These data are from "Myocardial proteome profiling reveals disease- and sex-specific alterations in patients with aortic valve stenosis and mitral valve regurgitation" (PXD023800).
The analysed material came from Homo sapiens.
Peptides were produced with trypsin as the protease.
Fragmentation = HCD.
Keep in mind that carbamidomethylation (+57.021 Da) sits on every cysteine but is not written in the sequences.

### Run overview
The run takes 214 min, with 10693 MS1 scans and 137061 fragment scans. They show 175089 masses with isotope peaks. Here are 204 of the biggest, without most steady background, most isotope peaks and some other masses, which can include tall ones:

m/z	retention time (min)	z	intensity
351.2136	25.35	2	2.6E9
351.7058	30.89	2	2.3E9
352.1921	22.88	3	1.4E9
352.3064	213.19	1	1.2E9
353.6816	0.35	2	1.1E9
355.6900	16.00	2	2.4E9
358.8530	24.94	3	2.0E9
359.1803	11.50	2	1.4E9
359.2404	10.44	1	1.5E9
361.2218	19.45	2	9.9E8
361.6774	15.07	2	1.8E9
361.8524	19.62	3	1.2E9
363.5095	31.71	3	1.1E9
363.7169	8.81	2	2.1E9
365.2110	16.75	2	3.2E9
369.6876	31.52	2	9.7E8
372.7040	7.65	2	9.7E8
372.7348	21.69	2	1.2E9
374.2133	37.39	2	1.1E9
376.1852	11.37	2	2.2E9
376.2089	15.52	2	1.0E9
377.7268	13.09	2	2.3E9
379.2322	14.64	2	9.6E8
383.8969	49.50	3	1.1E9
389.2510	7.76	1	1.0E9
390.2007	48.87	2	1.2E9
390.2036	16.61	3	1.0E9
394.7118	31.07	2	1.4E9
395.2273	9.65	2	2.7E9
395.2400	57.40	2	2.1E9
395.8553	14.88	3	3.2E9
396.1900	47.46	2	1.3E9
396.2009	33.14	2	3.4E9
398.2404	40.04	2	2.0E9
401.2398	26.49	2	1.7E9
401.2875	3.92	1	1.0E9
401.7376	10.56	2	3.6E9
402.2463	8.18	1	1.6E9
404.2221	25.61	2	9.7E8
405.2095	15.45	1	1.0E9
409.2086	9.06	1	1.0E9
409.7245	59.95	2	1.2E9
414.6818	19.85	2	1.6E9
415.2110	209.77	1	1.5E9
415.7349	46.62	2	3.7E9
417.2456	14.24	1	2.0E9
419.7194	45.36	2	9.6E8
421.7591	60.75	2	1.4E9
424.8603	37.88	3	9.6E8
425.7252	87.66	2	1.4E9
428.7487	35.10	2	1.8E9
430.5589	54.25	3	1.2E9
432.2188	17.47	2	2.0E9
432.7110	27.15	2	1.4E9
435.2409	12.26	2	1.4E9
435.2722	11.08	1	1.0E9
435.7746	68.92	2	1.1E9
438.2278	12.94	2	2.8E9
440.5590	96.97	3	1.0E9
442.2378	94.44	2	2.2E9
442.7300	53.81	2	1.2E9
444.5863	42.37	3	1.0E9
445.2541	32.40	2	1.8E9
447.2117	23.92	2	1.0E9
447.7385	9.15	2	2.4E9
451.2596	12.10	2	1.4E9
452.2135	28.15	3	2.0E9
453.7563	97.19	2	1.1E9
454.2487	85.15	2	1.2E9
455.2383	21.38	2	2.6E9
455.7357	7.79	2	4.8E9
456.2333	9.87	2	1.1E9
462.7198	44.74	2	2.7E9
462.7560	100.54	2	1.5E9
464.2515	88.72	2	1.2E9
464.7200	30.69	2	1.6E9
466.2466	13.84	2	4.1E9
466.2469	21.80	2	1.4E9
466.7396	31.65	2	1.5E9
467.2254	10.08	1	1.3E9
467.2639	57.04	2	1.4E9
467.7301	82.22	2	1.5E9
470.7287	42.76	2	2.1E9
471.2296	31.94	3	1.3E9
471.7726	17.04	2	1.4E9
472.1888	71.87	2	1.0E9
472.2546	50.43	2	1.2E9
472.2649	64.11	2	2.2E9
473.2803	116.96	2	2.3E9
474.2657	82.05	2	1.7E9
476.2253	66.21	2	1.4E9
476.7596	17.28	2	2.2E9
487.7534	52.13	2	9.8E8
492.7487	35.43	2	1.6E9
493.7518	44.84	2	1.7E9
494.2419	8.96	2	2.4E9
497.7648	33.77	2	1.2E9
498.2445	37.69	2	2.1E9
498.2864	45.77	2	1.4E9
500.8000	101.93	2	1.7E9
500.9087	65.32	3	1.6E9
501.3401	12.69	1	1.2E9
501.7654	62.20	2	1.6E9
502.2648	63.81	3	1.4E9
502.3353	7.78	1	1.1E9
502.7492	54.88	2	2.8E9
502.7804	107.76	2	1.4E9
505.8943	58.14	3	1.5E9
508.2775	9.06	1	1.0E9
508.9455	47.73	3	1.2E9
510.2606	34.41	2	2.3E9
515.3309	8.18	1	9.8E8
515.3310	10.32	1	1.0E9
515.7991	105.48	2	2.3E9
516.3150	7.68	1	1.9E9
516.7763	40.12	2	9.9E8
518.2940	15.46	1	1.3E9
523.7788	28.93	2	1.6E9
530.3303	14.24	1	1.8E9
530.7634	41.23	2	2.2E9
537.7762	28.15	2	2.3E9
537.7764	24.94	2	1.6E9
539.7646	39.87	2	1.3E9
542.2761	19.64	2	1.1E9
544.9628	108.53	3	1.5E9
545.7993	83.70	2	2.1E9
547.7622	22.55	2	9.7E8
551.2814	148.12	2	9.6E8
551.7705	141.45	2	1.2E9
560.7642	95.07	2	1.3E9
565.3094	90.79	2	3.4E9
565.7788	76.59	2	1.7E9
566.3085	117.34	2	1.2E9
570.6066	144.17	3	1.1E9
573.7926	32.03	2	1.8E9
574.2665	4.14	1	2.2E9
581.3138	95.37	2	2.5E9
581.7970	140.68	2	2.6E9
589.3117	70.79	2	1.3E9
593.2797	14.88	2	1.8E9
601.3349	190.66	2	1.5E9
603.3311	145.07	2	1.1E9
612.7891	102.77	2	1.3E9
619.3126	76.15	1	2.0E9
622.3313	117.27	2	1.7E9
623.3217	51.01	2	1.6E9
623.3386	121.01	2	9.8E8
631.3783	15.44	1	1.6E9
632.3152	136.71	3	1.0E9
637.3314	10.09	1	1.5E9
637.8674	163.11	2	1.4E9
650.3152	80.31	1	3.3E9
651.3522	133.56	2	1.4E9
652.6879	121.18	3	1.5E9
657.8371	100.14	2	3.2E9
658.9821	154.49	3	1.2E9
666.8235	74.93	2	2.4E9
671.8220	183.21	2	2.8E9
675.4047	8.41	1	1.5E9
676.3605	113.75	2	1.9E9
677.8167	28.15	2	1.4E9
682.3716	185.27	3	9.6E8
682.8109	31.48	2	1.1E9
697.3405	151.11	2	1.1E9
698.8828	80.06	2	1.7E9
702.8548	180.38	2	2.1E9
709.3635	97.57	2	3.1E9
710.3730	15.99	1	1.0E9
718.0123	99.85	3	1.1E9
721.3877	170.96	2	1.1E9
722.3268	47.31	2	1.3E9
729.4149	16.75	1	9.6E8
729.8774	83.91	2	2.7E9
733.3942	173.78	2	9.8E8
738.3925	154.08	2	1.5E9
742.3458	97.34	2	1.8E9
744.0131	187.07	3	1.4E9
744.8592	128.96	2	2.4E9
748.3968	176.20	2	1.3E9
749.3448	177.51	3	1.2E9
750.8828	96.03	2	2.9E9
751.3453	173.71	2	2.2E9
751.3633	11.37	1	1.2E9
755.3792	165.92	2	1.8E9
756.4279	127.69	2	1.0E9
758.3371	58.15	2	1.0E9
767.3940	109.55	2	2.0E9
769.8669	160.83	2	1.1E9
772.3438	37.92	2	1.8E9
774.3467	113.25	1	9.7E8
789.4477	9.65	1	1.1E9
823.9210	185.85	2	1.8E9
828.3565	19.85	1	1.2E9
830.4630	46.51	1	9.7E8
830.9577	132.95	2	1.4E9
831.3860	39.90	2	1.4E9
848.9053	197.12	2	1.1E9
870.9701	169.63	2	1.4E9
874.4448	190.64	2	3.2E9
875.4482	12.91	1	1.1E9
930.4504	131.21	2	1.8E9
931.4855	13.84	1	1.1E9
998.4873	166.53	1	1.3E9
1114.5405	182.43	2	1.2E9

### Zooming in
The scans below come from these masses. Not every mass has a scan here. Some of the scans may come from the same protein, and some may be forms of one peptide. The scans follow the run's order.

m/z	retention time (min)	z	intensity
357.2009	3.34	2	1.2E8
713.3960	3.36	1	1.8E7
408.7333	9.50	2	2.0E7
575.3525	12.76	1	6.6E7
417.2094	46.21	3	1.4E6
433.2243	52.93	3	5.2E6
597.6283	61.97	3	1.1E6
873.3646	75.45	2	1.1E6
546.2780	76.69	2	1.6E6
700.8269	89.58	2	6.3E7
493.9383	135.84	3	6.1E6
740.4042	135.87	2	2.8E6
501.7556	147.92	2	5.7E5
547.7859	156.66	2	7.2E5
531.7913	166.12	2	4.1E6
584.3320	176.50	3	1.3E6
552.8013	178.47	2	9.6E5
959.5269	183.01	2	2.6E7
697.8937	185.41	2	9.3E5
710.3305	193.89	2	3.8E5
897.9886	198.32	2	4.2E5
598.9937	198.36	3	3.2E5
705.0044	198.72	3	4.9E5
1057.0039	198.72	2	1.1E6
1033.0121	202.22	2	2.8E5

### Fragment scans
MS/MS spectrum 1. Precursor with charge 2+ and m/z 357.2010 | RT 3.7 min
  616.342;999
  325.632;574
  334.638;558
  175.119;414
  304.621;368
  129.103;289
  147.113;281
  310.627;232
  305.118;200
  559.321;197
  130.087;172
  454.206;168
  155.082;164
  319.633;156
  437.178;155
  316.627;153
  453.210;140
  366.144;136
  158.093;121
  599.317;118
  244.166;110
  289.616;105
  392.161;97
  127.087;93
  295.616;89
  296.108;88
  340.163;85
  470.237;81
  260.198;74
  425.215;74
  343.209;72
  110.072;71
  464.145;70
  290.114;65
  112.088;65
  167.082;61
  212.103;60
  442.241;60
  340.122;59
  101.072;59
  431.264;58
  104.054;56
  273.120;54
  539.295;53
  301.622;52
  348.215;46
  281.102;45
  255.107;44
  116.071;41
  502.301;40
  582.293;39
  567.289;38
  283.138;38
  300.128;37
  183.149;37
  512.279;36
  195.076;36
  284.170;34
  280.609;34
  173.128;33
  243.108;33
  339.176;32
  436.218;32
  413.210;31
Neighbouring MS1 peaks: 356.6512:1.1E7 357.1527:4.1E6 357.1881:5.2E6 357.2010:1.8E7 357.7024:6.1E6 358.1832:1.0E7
Rank 1: PGGAGNIK
Est. probability: 90%
Source protein: Heat shock protein beta-7 (HSPB7, Q9UBY9)
Marked peaks:
127.09  a2
129.10  y1-H2O
130.09  y1-NH3
147.11  y1
155.08  b2
212.10  b3
243.11  int AGN
260.20  y2
283.14  b4
340.16  b5
431.26  y4
437.18  b6-NH3
454.21  b6
502.30  y5
539.30  a7
559.32  y6
567.29  b7
599.32  y7-NH3
616.34  y7

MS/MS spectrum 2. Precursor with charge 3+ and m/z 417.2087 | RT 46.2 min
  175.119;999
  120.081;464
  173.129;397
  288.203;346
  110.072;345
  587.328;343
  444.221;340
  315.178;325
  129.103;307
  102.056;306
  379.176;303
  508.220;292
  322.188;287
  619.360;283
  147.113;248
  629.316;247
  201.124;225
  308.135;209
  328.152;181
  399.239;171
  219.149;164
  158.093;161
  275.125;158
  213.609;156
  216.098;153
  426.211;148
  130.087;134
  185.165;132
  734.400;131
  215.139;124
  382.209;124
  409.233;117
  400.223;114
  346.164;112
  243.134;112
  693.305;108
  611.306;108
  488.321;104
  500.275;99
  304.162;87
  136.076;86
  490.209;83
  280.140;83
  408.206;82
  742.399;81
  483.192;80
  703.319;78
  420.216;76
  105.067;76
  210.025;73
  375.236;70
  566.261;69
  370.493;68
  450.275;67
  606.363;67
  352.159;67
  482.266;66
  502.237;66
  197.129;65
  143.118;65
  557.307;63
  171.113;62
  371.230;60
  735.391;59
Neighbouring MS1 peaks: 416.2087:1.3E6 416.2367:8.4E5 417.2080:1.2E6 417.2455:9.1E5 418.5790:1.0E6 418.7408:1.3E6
Rank 1: KLEEELEGM[Oxidation]R
Est. probability: 99%
Source protein: Desmoplakin (DSP, P15924)
Marked peaks:
102.06  imm E
158.09  y1-NH3
175.12  y1
315.18  y3-CH4SO
371.23  b3
379.18  y3
444.22  y4-CH4SO
482.27  b4-H2O
490.21  y4-H2O
500.28  b4
508.22  y4
557.31  y5-CH4SO
611.31  b5-H2O
629.32  b5
742.40  b6

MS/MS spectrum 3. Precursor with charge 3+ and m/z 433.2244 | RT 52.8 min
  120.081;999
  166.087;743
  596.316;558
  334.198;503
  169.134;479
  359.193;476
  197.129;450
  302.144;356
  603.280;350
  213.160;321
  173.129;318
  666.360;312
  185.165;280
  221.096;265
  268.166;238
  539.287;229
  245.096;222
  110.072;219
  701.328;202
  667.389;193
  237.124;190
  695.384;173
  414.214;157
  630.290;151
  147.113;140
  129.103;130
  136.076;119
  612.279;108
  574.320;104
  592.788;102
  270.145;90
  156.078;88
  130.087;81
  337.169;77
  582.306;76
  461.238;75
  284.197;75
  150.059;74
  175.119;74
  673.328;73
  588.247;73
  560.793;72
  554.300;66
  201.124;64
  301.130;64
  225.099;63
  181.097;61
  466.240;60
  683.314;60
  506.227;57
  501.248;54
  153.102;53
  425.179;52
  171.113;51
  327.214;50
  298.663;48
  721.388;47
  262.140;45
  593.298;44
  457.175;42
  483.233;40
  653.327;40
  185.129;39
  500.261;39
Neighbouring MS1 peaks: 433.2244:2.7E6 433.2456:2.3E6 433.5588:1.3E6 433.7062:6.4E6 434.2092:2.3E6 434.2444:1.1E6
Rank 1: LGRPDGVPM[Oxidation]PDK
Est. probability: 95%
Source protein: Phosphoglycerate kinase 1 (PGK1, P00558) (or a close relative)
Marked peaks:
129.10  y1-H2O
130.09  y1-NH3
147.11  y1
153.10  b2-H2O
171.11  b2
262.14  y2
270.15  y5-CH4SO²⁺
298.66  b6²⁺
302.14  y5²⁺
327.21  b3
359.19  y3
457.18  int PM[Oxidation]PD
461.24  b9-H2O²⁺
506.23  y4
539.29  y5-CH4SO
560.79  y11-CH4SO²⁺
592.79  y11²⁺
596.32  b6
603.28  y5
667.39  a7
695.38  b7

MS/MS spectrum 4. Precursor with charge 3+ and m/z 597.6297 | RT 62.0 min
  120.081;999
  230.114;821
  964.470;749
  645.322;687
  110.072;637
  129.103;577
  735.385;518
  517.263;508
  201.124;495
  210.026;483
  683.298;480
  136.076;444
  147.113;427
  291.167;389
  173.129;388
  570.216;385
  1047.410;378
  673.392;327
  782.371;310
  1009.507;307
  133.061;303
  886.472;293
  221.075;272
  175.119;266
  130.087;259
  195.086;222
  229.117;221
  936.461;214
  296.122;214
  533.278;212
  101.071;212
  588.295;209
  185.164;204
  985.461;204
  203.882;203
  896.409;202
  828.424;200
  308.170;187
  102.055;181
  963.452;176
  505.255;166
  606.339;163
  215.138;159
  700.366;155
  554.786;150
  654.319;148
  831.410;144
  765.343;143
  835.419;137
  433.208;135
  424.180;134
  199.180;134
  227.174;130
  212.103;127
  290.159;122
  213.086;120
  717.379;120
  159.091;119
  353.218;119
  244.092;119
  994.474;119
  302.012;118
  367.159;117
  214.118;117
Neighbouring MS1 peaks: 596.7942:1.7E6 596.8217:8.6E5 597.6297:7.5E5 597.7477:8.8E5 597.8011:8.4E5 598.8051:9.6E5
Rank 1: QESD[Dehydrated]QLVLNQHPASDK
Est. probability: 45%
Next best: QES[Dehydrated]DQLVLNQHPASDK (prob. 25%); QE[Dehydrated]SDQLVLNQHPASDK (prob. 20%); anything else (prob. 10%)
Source protein: Desmoplakin (DSP, P15924)
Marked peaks, taking the likeliest candidate:
101.07  a1
102.06  imm E
110.07  imm H
129.10  y1-H2O
130.09  y1-NH3
147.11  y1
230.11  a2
505.26  y9²⁺
517.26  y5
554.79  y10²⁺
570.22  b5
654.32  y6
683.30  b6
765.34  b7-NH3
782.37  b7
896.41  y8
1009.51  b9

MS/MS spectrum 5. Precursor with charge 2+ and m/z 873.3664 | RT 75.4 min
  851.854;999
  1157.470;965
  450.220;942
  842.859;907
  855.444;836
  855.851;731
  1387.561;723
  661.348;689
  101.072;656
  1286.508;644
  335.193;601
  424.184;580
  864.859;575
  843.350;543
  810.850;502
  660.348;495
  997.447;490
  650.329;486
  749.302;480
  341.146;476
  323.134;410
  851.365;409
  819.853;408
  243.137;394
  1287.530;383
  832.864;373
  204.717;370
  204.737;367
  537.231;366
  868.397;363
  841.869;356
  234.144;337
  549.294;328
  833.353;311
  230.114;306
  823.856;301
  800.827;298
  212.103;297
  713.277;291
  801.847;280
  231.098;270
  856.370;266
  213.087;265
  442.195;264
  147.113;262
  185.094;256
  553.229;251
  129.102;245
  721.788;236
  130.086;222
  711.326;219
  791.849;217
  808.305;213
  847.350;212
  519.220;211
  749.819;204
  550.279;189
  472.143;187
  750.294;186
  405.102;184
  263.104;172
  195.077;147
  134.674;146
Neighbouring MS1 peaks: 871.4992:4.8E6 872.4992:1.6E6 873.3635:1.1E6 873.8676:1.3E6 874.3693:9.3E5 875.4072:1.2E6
Rank 1: ETQTECEW[Dioxidation]TVDTSK
Est. probability: 90%
Source protein: Desmoplakin (DSP, P15924)
Marked peaks:
101.07  imm Q
129.10  y1-H2O
130.09  y1-NH3
147.11  y1
213.09  b2-H2O
231.10  b2
234.14  y2
335.19  y3
341.15  b3-H2O
442.20  b4-H2O
450.22  y4
549.29  y5
650.33  y6
749.30  y12-H2O²⁺
749.82  y12-NH3²⁺
851.37  y7-NH3
864.86  precursor-NH3²⁺
868.40  y7
997.45  y8
1157.47  y9
1286.51  y10
1387.56  y11

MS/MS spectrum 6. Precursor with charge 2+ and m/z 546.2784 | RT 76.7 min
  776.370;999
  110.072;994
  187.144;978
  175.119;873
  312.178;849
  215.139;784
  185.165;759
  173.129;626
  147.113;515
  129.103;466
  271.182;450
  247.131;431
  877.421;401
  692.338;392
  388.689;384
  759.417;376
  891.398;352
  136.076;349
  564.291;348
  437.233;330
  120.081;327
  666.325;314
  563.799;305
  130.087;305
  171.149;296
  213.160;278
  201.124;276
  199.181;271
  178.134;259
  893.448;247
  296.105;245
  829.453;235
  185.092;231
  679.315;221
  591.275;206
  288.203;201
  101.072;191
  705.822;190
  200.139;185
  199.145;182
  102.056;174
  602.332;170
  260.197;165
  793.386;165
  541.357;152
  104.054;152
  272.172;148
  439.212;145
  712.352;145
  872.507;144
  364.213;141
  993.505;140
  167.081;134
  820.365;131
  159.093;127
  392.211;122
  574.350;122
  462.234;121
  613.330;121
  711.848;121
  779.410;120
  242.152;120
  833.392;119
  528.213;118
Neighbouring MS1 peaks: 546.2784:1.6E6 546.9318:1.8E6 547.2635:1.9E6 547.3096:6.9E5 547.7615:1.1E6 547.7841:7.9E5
Rank 1: TLTPDQW[Trp->Kynurenin]AR
Est. probability: 85%
Next best: anything else (prob. 15%)
Source protein: BolA-like protein 2 (BOLA2, Q9H3K6)
Marked peaks:
101.07  imm Q
159.09  imm W
175.12  y1
187.14  a2
215.14  b2
388.69  y6²⁺
439.21  y7²⁺
564.29  y4
679.32  y5
776.37  y6
877.42  y7

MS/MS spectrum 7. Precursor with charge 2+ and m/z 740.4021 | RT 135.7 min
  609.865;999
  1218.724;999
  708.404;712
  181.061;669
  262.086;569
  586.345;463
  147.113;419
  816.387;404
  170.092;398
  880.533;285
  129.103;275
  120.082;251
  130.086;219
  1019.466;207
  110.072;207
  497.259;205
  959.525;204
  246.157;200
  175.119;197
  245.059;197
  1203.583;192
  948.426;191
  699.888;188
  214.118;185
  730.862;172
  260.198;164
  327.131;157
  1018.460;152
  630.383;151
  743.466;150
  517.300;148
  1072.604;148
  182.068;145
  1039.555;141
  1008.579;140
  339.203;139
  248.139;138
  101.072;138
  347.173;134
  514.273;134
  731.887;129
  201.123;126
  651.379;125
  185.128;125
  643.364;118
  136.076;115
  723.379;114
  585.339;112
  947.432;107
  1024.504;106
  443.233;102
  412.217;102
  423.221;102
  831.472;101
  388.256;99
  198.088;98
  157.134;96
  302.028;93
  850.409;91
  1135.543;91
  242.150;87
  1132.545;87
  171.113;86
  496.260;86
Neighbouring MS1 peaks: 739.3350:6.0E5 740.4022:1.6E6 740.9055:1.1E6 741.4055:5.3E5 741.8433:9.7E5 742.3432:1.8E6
Rank 1: NM[Oxidation]PLQHLLEQIK
Est. probability: 99%
Source protein: Desmoplakin (DSP, P15924)
Marked peaks:
101.07  imm Q
110.07  imm H
129.10  y1-H2O
130.09  y1-NH3
147.11  y1
198.09  b2-CH4SO
245.06  b2-NH3
260.20  y2
262.09  b2
339.20  int PLQ
388.26  y3
517.30  y4
609.87  y10²⁺
630.38  y5
708.40  precursor-CH4SO²⁺
731.89  precursor-NH3²⁺
743.47  y6
880.53  y7
1008.58  y8
1203.58  b10-NH3
1218.72  y10

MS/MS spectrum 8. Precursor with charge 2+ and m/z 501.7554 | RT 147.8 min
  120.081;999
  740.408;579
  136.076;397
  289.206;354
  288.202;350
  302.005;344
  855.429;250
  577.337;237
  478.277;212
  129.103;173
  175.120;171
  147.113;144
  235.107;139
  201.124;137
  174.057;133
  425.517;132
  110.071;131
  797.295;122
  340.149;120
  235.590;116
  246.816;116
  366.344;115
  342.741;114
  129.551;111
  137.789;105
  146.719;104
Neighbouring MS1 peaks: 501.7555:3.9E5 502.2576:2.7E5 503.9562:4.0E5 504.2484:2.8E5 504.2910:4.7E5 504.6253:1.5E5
Rank 1: FDYVW[Trp->Kynurenin]LR
Est. probability: 90%
Source protein: Trimethyllysine dioxygenase, mitochondrial (TMLHE, Q9NVH6)
Marked peaks:
120.08  imm F
136.08  imm Y
175.12  y1
235.11  a2
288.20  y2
478.28  y3
577.34  y4
740.41  y5
855.43  y6

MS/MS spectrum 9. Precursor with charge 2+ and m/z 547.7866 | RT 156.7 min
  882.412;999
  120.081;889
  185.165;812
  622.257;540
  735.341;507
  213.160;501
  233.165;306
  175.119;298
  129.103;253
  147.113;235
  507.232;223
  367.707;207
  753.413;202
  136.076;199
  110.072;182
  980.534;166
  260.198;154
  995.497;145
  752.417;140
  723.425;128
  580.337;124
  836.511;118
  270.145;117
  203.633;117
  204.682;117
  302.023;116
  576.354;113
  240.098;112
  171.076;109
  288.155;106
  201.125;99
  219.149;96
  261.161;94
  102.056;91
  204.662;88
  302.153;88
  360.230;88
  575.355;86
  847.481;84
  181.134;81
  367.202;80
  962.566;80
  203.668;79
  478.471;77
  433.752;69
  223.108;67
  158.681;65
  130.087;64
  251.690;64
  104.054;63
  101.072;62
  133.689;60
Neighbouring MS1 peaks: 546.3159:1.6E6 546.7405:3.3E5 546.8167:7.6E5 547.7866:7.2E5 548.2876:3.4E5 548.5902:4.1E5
Rank 1: VLFIDNW[Dioxidation]R
Est. probability: 90%
Source protein: Trimethyllysine dioxygenase, mitochondrial (TMLHE, Q9NVH6)
Marked peaks:
120.08  imm F
175.12  y1
185.17  a2
213.16  b2
233.17  int LF-CO
261.16  int LF
360.23  b3
507.23  y3
622.26  y4
735.34  y5
882.41  y6
995.50  y7

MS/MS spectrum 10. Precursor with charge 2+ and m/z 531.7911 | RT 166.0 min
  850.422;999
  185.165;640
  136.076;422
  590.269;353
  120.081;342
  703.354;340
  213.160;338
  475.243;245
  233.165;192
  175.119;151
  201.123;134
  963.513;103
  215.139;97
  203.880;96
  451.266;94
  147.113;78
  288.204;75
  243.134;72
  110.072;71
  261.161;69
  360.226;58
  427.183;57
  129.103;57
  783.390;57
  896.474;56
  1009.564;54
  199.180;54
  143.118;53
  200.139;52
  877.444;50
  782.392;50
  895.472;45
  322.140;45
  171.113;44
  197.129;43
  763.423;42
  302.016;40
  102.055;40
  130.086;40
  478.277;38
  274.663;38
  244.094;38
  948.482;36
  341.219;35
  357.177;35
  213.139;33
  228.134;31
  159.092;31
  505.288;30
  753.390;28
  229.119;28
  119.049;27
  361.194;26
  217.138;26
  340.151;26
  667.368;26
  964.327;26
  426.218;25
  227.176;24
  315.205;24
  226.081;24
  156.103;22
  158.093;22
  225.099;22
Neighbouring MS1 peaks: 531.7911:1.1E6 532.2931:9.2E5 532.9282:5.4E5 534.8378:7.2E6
Compared with scan 9, the neutral mass is about 31.99 Da lighter. The peaks in common include that scan's b2, b3 and y1. Shifted by that mass: scan 9's y3 to 475.24, y4 to 590.27, y5 to 703.35, y6 to 850.42, y7 to 963.51.
Rank 1: VLFIDNWR
Est. probability: 99%
Source protein: Trimethyllysine dioxygenase, mitochondrial (TMLHE, Q9NVH6)
Marked peaks:
120.08  imm F
158.09  y1-NH3
159.09  imm W
175.12  y1
185.17  a2
201.12  int ID-CO
213.16  b2
229.12  int ID
233.17  int LF-CO
261.16  int LF
360.23  b3
361.19  y2
475.24  y3
590.27  y4
703.35  y5
850.42  y6
963.51  y7
Likely also present: LENLLLLDLQHNR, charge 3, m/z 530.97; its peaks: b2 243.13, b3 357.18, y5 667.37, y6 782.39, y7 895.47

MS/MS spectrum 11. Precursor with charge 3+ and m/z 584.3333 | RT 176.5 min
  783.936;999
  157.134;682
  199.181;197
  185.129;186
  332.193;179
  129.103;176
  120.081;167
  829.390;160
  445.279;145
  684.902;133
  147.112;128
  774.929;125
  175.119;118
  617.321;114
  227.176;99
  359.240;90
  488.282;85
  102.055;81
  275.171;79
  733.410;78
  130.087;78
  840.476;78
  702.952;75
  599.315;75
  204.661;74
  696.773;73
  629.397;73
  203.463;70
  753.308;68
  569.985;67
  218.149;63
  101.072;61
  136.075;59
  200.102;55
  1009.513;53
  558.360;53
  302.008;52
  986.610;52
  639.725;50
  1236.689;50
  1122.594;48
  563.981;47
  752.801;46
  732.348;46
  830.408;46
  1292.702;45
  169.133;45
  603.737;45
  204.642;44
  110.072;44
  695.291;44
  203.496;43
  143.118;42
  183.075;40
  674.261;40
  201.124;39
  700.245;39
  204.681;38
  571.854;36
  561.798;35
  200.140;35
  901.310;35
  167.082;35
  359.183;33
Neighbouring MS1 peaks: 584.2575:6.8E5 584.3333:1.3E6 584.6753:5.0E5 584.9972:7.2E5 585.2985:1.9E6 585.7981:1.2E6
Rank 1: ALES[Dehydrated]PERPFLAILGGAK
Est. probability: 50%
Next best: ALE[Dehydrated]SPERPFLAILGGAK (prob. 40%)
Source protein: Phosphoglycerate kinase 1 (PGK1, P00558)
Marked peaks, taking the likeliest candidate:
102.06  imm E
120.08  imm F
129.10  y1-H2O
130.09  y1-NH3
147.11  y1
157.13  a2
167.08  int S[Dehydrated]P
185.13  b2
199.18  int IL-CO
200.14  y2-H2O
201.12  y2-NH3
218.15  y2
227.18  int IL
275.17  y3
332.19  y4
445.28  y5
558.36  y6
561.80  b10²⁺
571.85  y11²⁺
629.40  y7
684.90  y13²⁺
774.93  y15-H2O²⁺
783.94  y15²⁺
840.48  y16²⁺
986.61  y10
1009.51  b9
1122.59  b10

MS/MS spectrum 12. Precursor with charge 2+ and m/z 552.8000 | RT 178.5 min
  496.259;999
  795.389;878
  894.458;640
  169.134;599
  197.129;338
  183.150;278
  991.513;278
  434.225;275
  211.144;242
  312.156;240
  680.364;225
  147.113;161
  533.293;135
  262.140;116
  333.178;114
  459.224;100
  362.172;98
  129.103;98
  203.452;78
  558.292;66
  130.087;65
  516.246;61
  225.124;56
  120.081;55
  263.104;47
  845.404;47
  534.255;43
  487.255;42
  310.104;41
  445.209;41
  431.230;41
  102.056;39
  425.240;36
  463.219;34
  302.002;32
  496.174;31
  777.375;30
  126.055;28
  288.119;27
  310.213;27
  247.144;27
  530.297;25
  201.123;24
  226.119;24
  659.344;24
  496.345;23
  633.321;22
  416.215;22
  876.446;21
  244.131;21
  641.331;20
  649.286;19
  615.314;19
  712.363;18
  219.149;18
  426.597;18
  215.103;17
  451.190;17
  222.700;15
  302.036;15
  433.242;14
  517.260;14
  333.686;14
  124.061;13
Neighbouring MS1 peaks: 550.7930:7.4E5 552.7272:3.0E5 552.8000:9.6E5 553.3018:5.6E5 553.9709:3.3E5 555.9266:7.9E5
Rank 1: LPVDFVTADK
Est. probability: 99%
Source protein: Phosphoglycerate kinase 1 (PGK1, P00558)
Marked peaks:
120.08  imm F
129.10  y1-H2O
130.09  y1-NH3
147.11  y1
169.13  int PV-CO
183.15  a2
197.13  int PV
201.12  int VT
211.14  b2
215.10  int VD
219.15  int FV-CO
244.13  y2-H2O
247.14  int FV
262.14  y2
263.10  int DF
288.12  int TAD
310.21  b3
312.16  int PVD
333.18  y3
362.17  int VDF
416.22  y4-H2O
425.24  b4
434.23  y4
459.22  int PVDF
463.22  int DFVT
487.26  y9-H2O²⁺
496.26  y9²⁺
533.29  y5
558.29  int PVDFV
659.34  int PVDFVT
680.36  y6
777.38  y7-H2O
795.39  y7
876.45  y8-H2O
894.46  y8
991.51  y9

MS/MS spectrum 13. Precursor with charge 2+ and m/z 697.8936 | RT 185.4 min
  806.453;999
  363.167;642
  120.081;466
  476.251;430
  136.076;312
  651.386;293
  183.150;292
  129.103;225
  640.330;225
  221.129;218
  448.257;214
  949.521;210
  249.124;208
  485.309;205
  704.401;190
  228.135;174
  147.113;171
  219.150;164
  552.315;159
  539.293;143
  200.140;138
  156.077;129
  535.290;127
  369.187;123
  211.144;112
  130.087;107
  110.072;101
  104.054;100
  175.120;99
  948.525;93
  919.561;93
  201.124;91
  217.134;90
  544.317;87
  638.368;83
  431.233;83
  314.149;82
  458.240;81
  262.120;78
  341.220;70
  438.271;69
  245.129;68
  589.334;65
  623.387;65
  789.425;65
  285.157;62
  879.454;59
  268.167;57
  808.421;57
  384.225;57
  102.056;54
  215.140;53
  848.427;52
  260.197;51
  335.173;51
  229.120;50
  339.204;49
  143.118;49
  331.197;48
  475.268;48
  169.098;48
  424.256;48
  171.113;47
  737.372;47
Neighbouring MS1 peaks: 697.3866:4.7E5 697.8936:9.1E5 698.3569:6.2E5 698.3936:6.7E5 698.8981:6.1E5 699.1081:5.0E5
Rank 1: TFNLIPAVGLNVH
Est. probability: 99%
Source protein: Large ribosomal subunit protein uL4m (MRPL4, Q9BYD3)
Marked peaks:
110.07  imm H
120.08  imm F
143.12  int AV-CO
156.08  y1
169.10  int PA
171.11  int AV
183.15  int IP-CO
200.14  int NL-CO
211.14  int IP
221.13  a2
228.14  int NL
249.12  b2
262.12  int FN
268.17  int PAV
285.16  int GLN
335.17  a3
341.22  int NLI
363.17  b3
369.19  y3
384.23  int VGLN
438.27  int NLIP
448.26  a4
458.24  b4-H2O
476.25  b4
539.29  y5
552.32  int PAVGLN
589.33  b5
638.37  y6
789.43  y8-NH3
806.45  y8

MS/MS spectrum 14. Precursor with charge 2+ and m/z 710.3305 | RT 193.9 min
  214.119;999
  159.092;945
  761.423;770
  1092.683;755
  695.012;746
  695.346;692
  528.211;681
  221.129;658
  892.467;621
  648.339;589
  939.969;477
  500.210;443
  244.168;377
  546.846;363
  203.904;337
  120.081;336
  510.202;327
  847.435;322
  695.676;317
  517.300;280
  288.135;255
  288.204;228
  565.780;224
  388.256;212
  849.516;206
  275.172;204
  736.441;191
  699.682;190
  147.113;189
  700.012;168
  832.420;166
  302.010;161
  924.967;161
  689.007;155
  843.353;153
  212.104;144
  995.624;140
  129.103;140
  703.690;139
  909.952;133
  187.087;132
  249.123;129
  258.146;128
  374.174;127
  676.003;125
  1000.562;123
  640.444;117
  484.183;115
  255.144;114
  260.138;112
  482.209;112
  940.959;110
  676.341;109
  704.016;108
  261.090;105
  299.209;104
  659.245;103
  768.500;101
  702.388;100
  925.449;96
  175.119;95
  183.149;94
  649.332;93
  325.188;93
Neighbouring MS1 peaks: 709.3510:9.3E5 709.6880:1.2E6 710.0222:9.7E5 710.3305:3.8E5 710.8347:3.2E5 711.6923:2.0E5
Rank 1: [Gln->pyro-Glu]-QETWMLMELQK
Est. probability: 90%
Source protein: Desmoplakin (DSP, P15924)
Marked peaks:
129.10  y1-H2O
147.11  y1
159.09  imm W
258.15  y2-NH3
275.17  y2
374.17  int LME
388.26  y3
510.20  b4-H2O
517.30  y4
528.21  b4
648.34  y5
659.25  b5
761.42  y6
892.47  y7

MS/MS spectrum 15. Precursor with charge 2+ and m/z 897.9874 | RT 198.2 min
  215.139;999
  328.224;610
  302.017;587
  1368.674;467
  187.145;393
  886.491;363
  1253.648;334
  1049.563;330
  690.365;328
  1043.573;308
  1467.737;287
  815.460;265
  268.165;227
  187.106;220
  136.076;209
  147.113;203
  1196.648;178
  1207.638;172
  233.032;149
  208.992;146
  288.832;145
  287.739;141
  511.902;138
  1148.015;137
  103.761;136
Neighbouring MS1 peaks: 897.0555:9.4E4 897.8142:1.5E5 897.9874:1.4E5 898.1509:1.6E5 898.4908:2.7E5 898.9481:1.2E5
Rank 1: TLLVDGFYAAEQVLQK
Est. probability: 99%
Source protein: Trimethyllysine dioxygenase, mitochondrial (TMLHE, Q9NVH6)
Marked peaks:
136.08  imm Y
147.11  y1
187.15  a2
215.14  b2
328.22  b3
815.46  y7
886.49  y8
1049.56  y9
1196.65  y10
1253.65  y11
1368.67  y12
1467.74  y13

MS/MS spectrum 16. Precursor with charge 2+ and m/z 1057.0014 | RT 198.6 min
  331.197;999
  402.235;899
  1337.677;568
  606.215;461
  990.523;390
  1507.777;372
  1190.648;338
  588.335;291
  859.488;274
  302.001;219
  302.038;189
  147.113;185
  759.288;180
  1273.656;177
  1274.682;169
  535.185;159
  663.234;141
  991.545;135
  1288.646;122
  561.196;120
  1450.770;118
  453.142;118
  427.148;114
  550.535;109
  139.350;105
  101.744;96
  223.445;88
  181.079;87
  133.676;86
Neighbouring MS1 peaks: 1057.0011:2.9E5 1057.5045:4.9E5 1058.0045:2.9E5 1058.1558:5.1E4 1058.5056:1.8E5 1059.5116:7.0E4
Rank 1: DSW[Dioxidation]NAGIM[Oxidation]TVMSALSVAPSK
Est. probability: 85%
Next best: anything else (prob. 15%)
Source protein: MICOS complex subunit MIC13 (MICOS13, Q5XKP0)
Marked peaks:
147.11  y1
331.20  y3
402.24  y4
535.19  b4
588.34  y6
606.22  b5
663.23  b6
759.29  b7-NH3
859.49  y9
990.52  y10
1190.65  y12
1337.68  y13
1450.77  y14
1507.78  y15

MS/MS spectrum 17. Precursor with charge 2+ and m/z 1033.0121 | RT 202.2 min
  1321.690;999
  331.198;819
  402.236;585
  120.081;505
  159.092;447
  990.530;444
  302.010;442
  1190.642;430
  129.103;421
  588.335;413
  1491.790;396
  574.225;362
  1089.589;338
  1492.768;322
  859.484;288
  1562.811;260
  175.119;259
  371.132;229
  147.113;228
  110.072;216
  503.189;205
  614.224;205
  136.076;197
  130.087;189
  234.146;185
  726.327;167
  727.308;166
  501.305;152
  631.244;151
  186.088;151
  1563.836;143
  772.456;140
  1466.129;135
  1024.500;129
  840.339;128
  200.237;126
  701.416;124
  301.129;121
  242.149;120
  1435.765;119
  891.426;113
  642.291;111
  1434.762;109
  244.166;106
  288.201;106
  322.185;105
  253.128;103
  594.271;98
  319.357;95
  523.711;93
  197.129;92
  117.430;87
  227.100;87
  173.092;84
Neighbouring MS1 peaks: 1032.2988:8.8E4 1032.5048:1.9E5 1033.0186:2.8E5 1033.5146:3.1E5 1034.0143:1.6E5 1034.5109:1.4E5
Relative to scan 16, the neutral mass is about 47.98 Da lighter. Recurring here: that scan's y1, y3, y4, y6, y9, y10 and y12.
Rank 1: DSWNAGIMTVMSALSVAPSK
Est. probability: 99%
Source protein: MICOS complex subunit MIC13 (MICOS13, Q5XKP0)
Marked peaks:
129.10  y1-H2O
130.09  y1-NH3
147.11  y1
159.09  imm W
186.09  int NA
234.15  y2
242.15  int AGI
301.13  int WN
331.20  y3
371.13  b3-H2O
402.24  y4
501.31  y5
503.19  b4
574.23  b5
588.34  y6
614.22  b6-NH3
631.24  b6
701.42  y7
726.33  b7-H2O
727.31  b7-NH3
772.46  y8
859.48  y9
990.53  y10
1024.50  precursor-NH3²⁺
1089.59  y11
1190.64  y12
1321.69  y13
1434.76  y14
1435.77  y14 isotope
1491.79  y15
1562.81  y16

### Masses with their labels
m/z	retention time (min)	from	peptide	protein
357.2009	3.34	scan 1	PGGAGNIK	HSPB7
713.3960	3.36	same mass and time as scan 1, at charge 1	PGGAGNIK	HSPB7
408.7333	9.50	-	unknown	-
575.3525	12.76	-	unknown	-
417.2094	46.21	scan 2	KLEEELEGM[Oxidation]R	DSP
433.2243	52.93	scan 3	LGRPDGVPM[Oxidation]PDK	PGK1 (or a close relative)
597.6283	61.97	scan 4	QESD[Dehydrated]QLVLNQHPASDK (site uncertain)	DSP
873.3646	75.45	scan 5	ETQTECEW[Dioxidation]TVDTSK	DSP
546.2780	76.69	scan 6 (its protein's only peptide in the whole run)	TLTPDQW[Trp->Kynurenin]AR	BOLA2 (rests on one peptide)
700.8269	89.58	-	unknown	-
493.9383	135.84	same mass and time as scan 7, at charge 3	NM[Oxidation]PLQHLLEQIK	DSP
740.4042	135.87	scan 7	NM[Oxidation]PLQHLLEQIK	DSP
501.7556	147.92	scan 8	FDYVW[Trp->Kynurenin]LR	TMLHE
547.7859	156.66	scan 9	VLFIDNW[Dioxidation]R	TMLHE
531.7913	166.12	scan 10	VLFIDNWR	TMLHE
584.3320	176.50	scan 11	ALES[Dehydrated]PERPFLAILGGAK (site uncertain)	PGK1
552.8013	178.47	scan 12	LPVDFVTADK	PGK1
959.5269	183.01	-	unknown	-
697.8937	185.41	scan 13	TFNLIPAVGLNVH	MRPL4
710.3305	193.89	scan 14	[Gln->pyro-Glu]-QETWMLMELQK	DSP
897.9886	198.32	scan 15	TLLVDGFYAAEQVLQK	TMLHE
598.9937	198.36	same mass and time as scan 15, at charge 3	TLLVDGFYAAEQVLQK	TMLHE
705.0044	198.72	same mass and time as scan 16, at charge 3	DSW[Dioxidation]NAGIM[Oxidation]TVMSALSVAPSK	MICOS13
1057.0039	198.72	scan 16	DSW[Dioxidation]NAGIM[Oxidation]TVMSALSVAPSK	MICOS13
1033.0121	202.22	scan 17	DSWNAGIMTVMSALSVAPSK	MICOS13

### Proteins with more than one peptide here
- Scans 2, 4, 5, 7 and 14: 5 peptides of Desmoplakin (DSP, P15924). These scans cover residues 331-346, 408-419, 664-674, 1593-1602 and 1952-1965 of its 2871 residues.
- Scans 3, 11 and 12: 3 peptides of Phosphoglycerate kinase 1 (PGK1, P00558). These scans cover residues 64-75, 200-216 and 282-291 of its 417 residues. 1 of the peptides could also come from a close relative.
- Scans 8, 9, 10 and 15: 3 peptides of Trimethyllysine dioxygenase, mitochondrial (TMLHE, Q9NVH6). These scans cover residues 71-77, 269-284 and 379-386 of its 421 residues.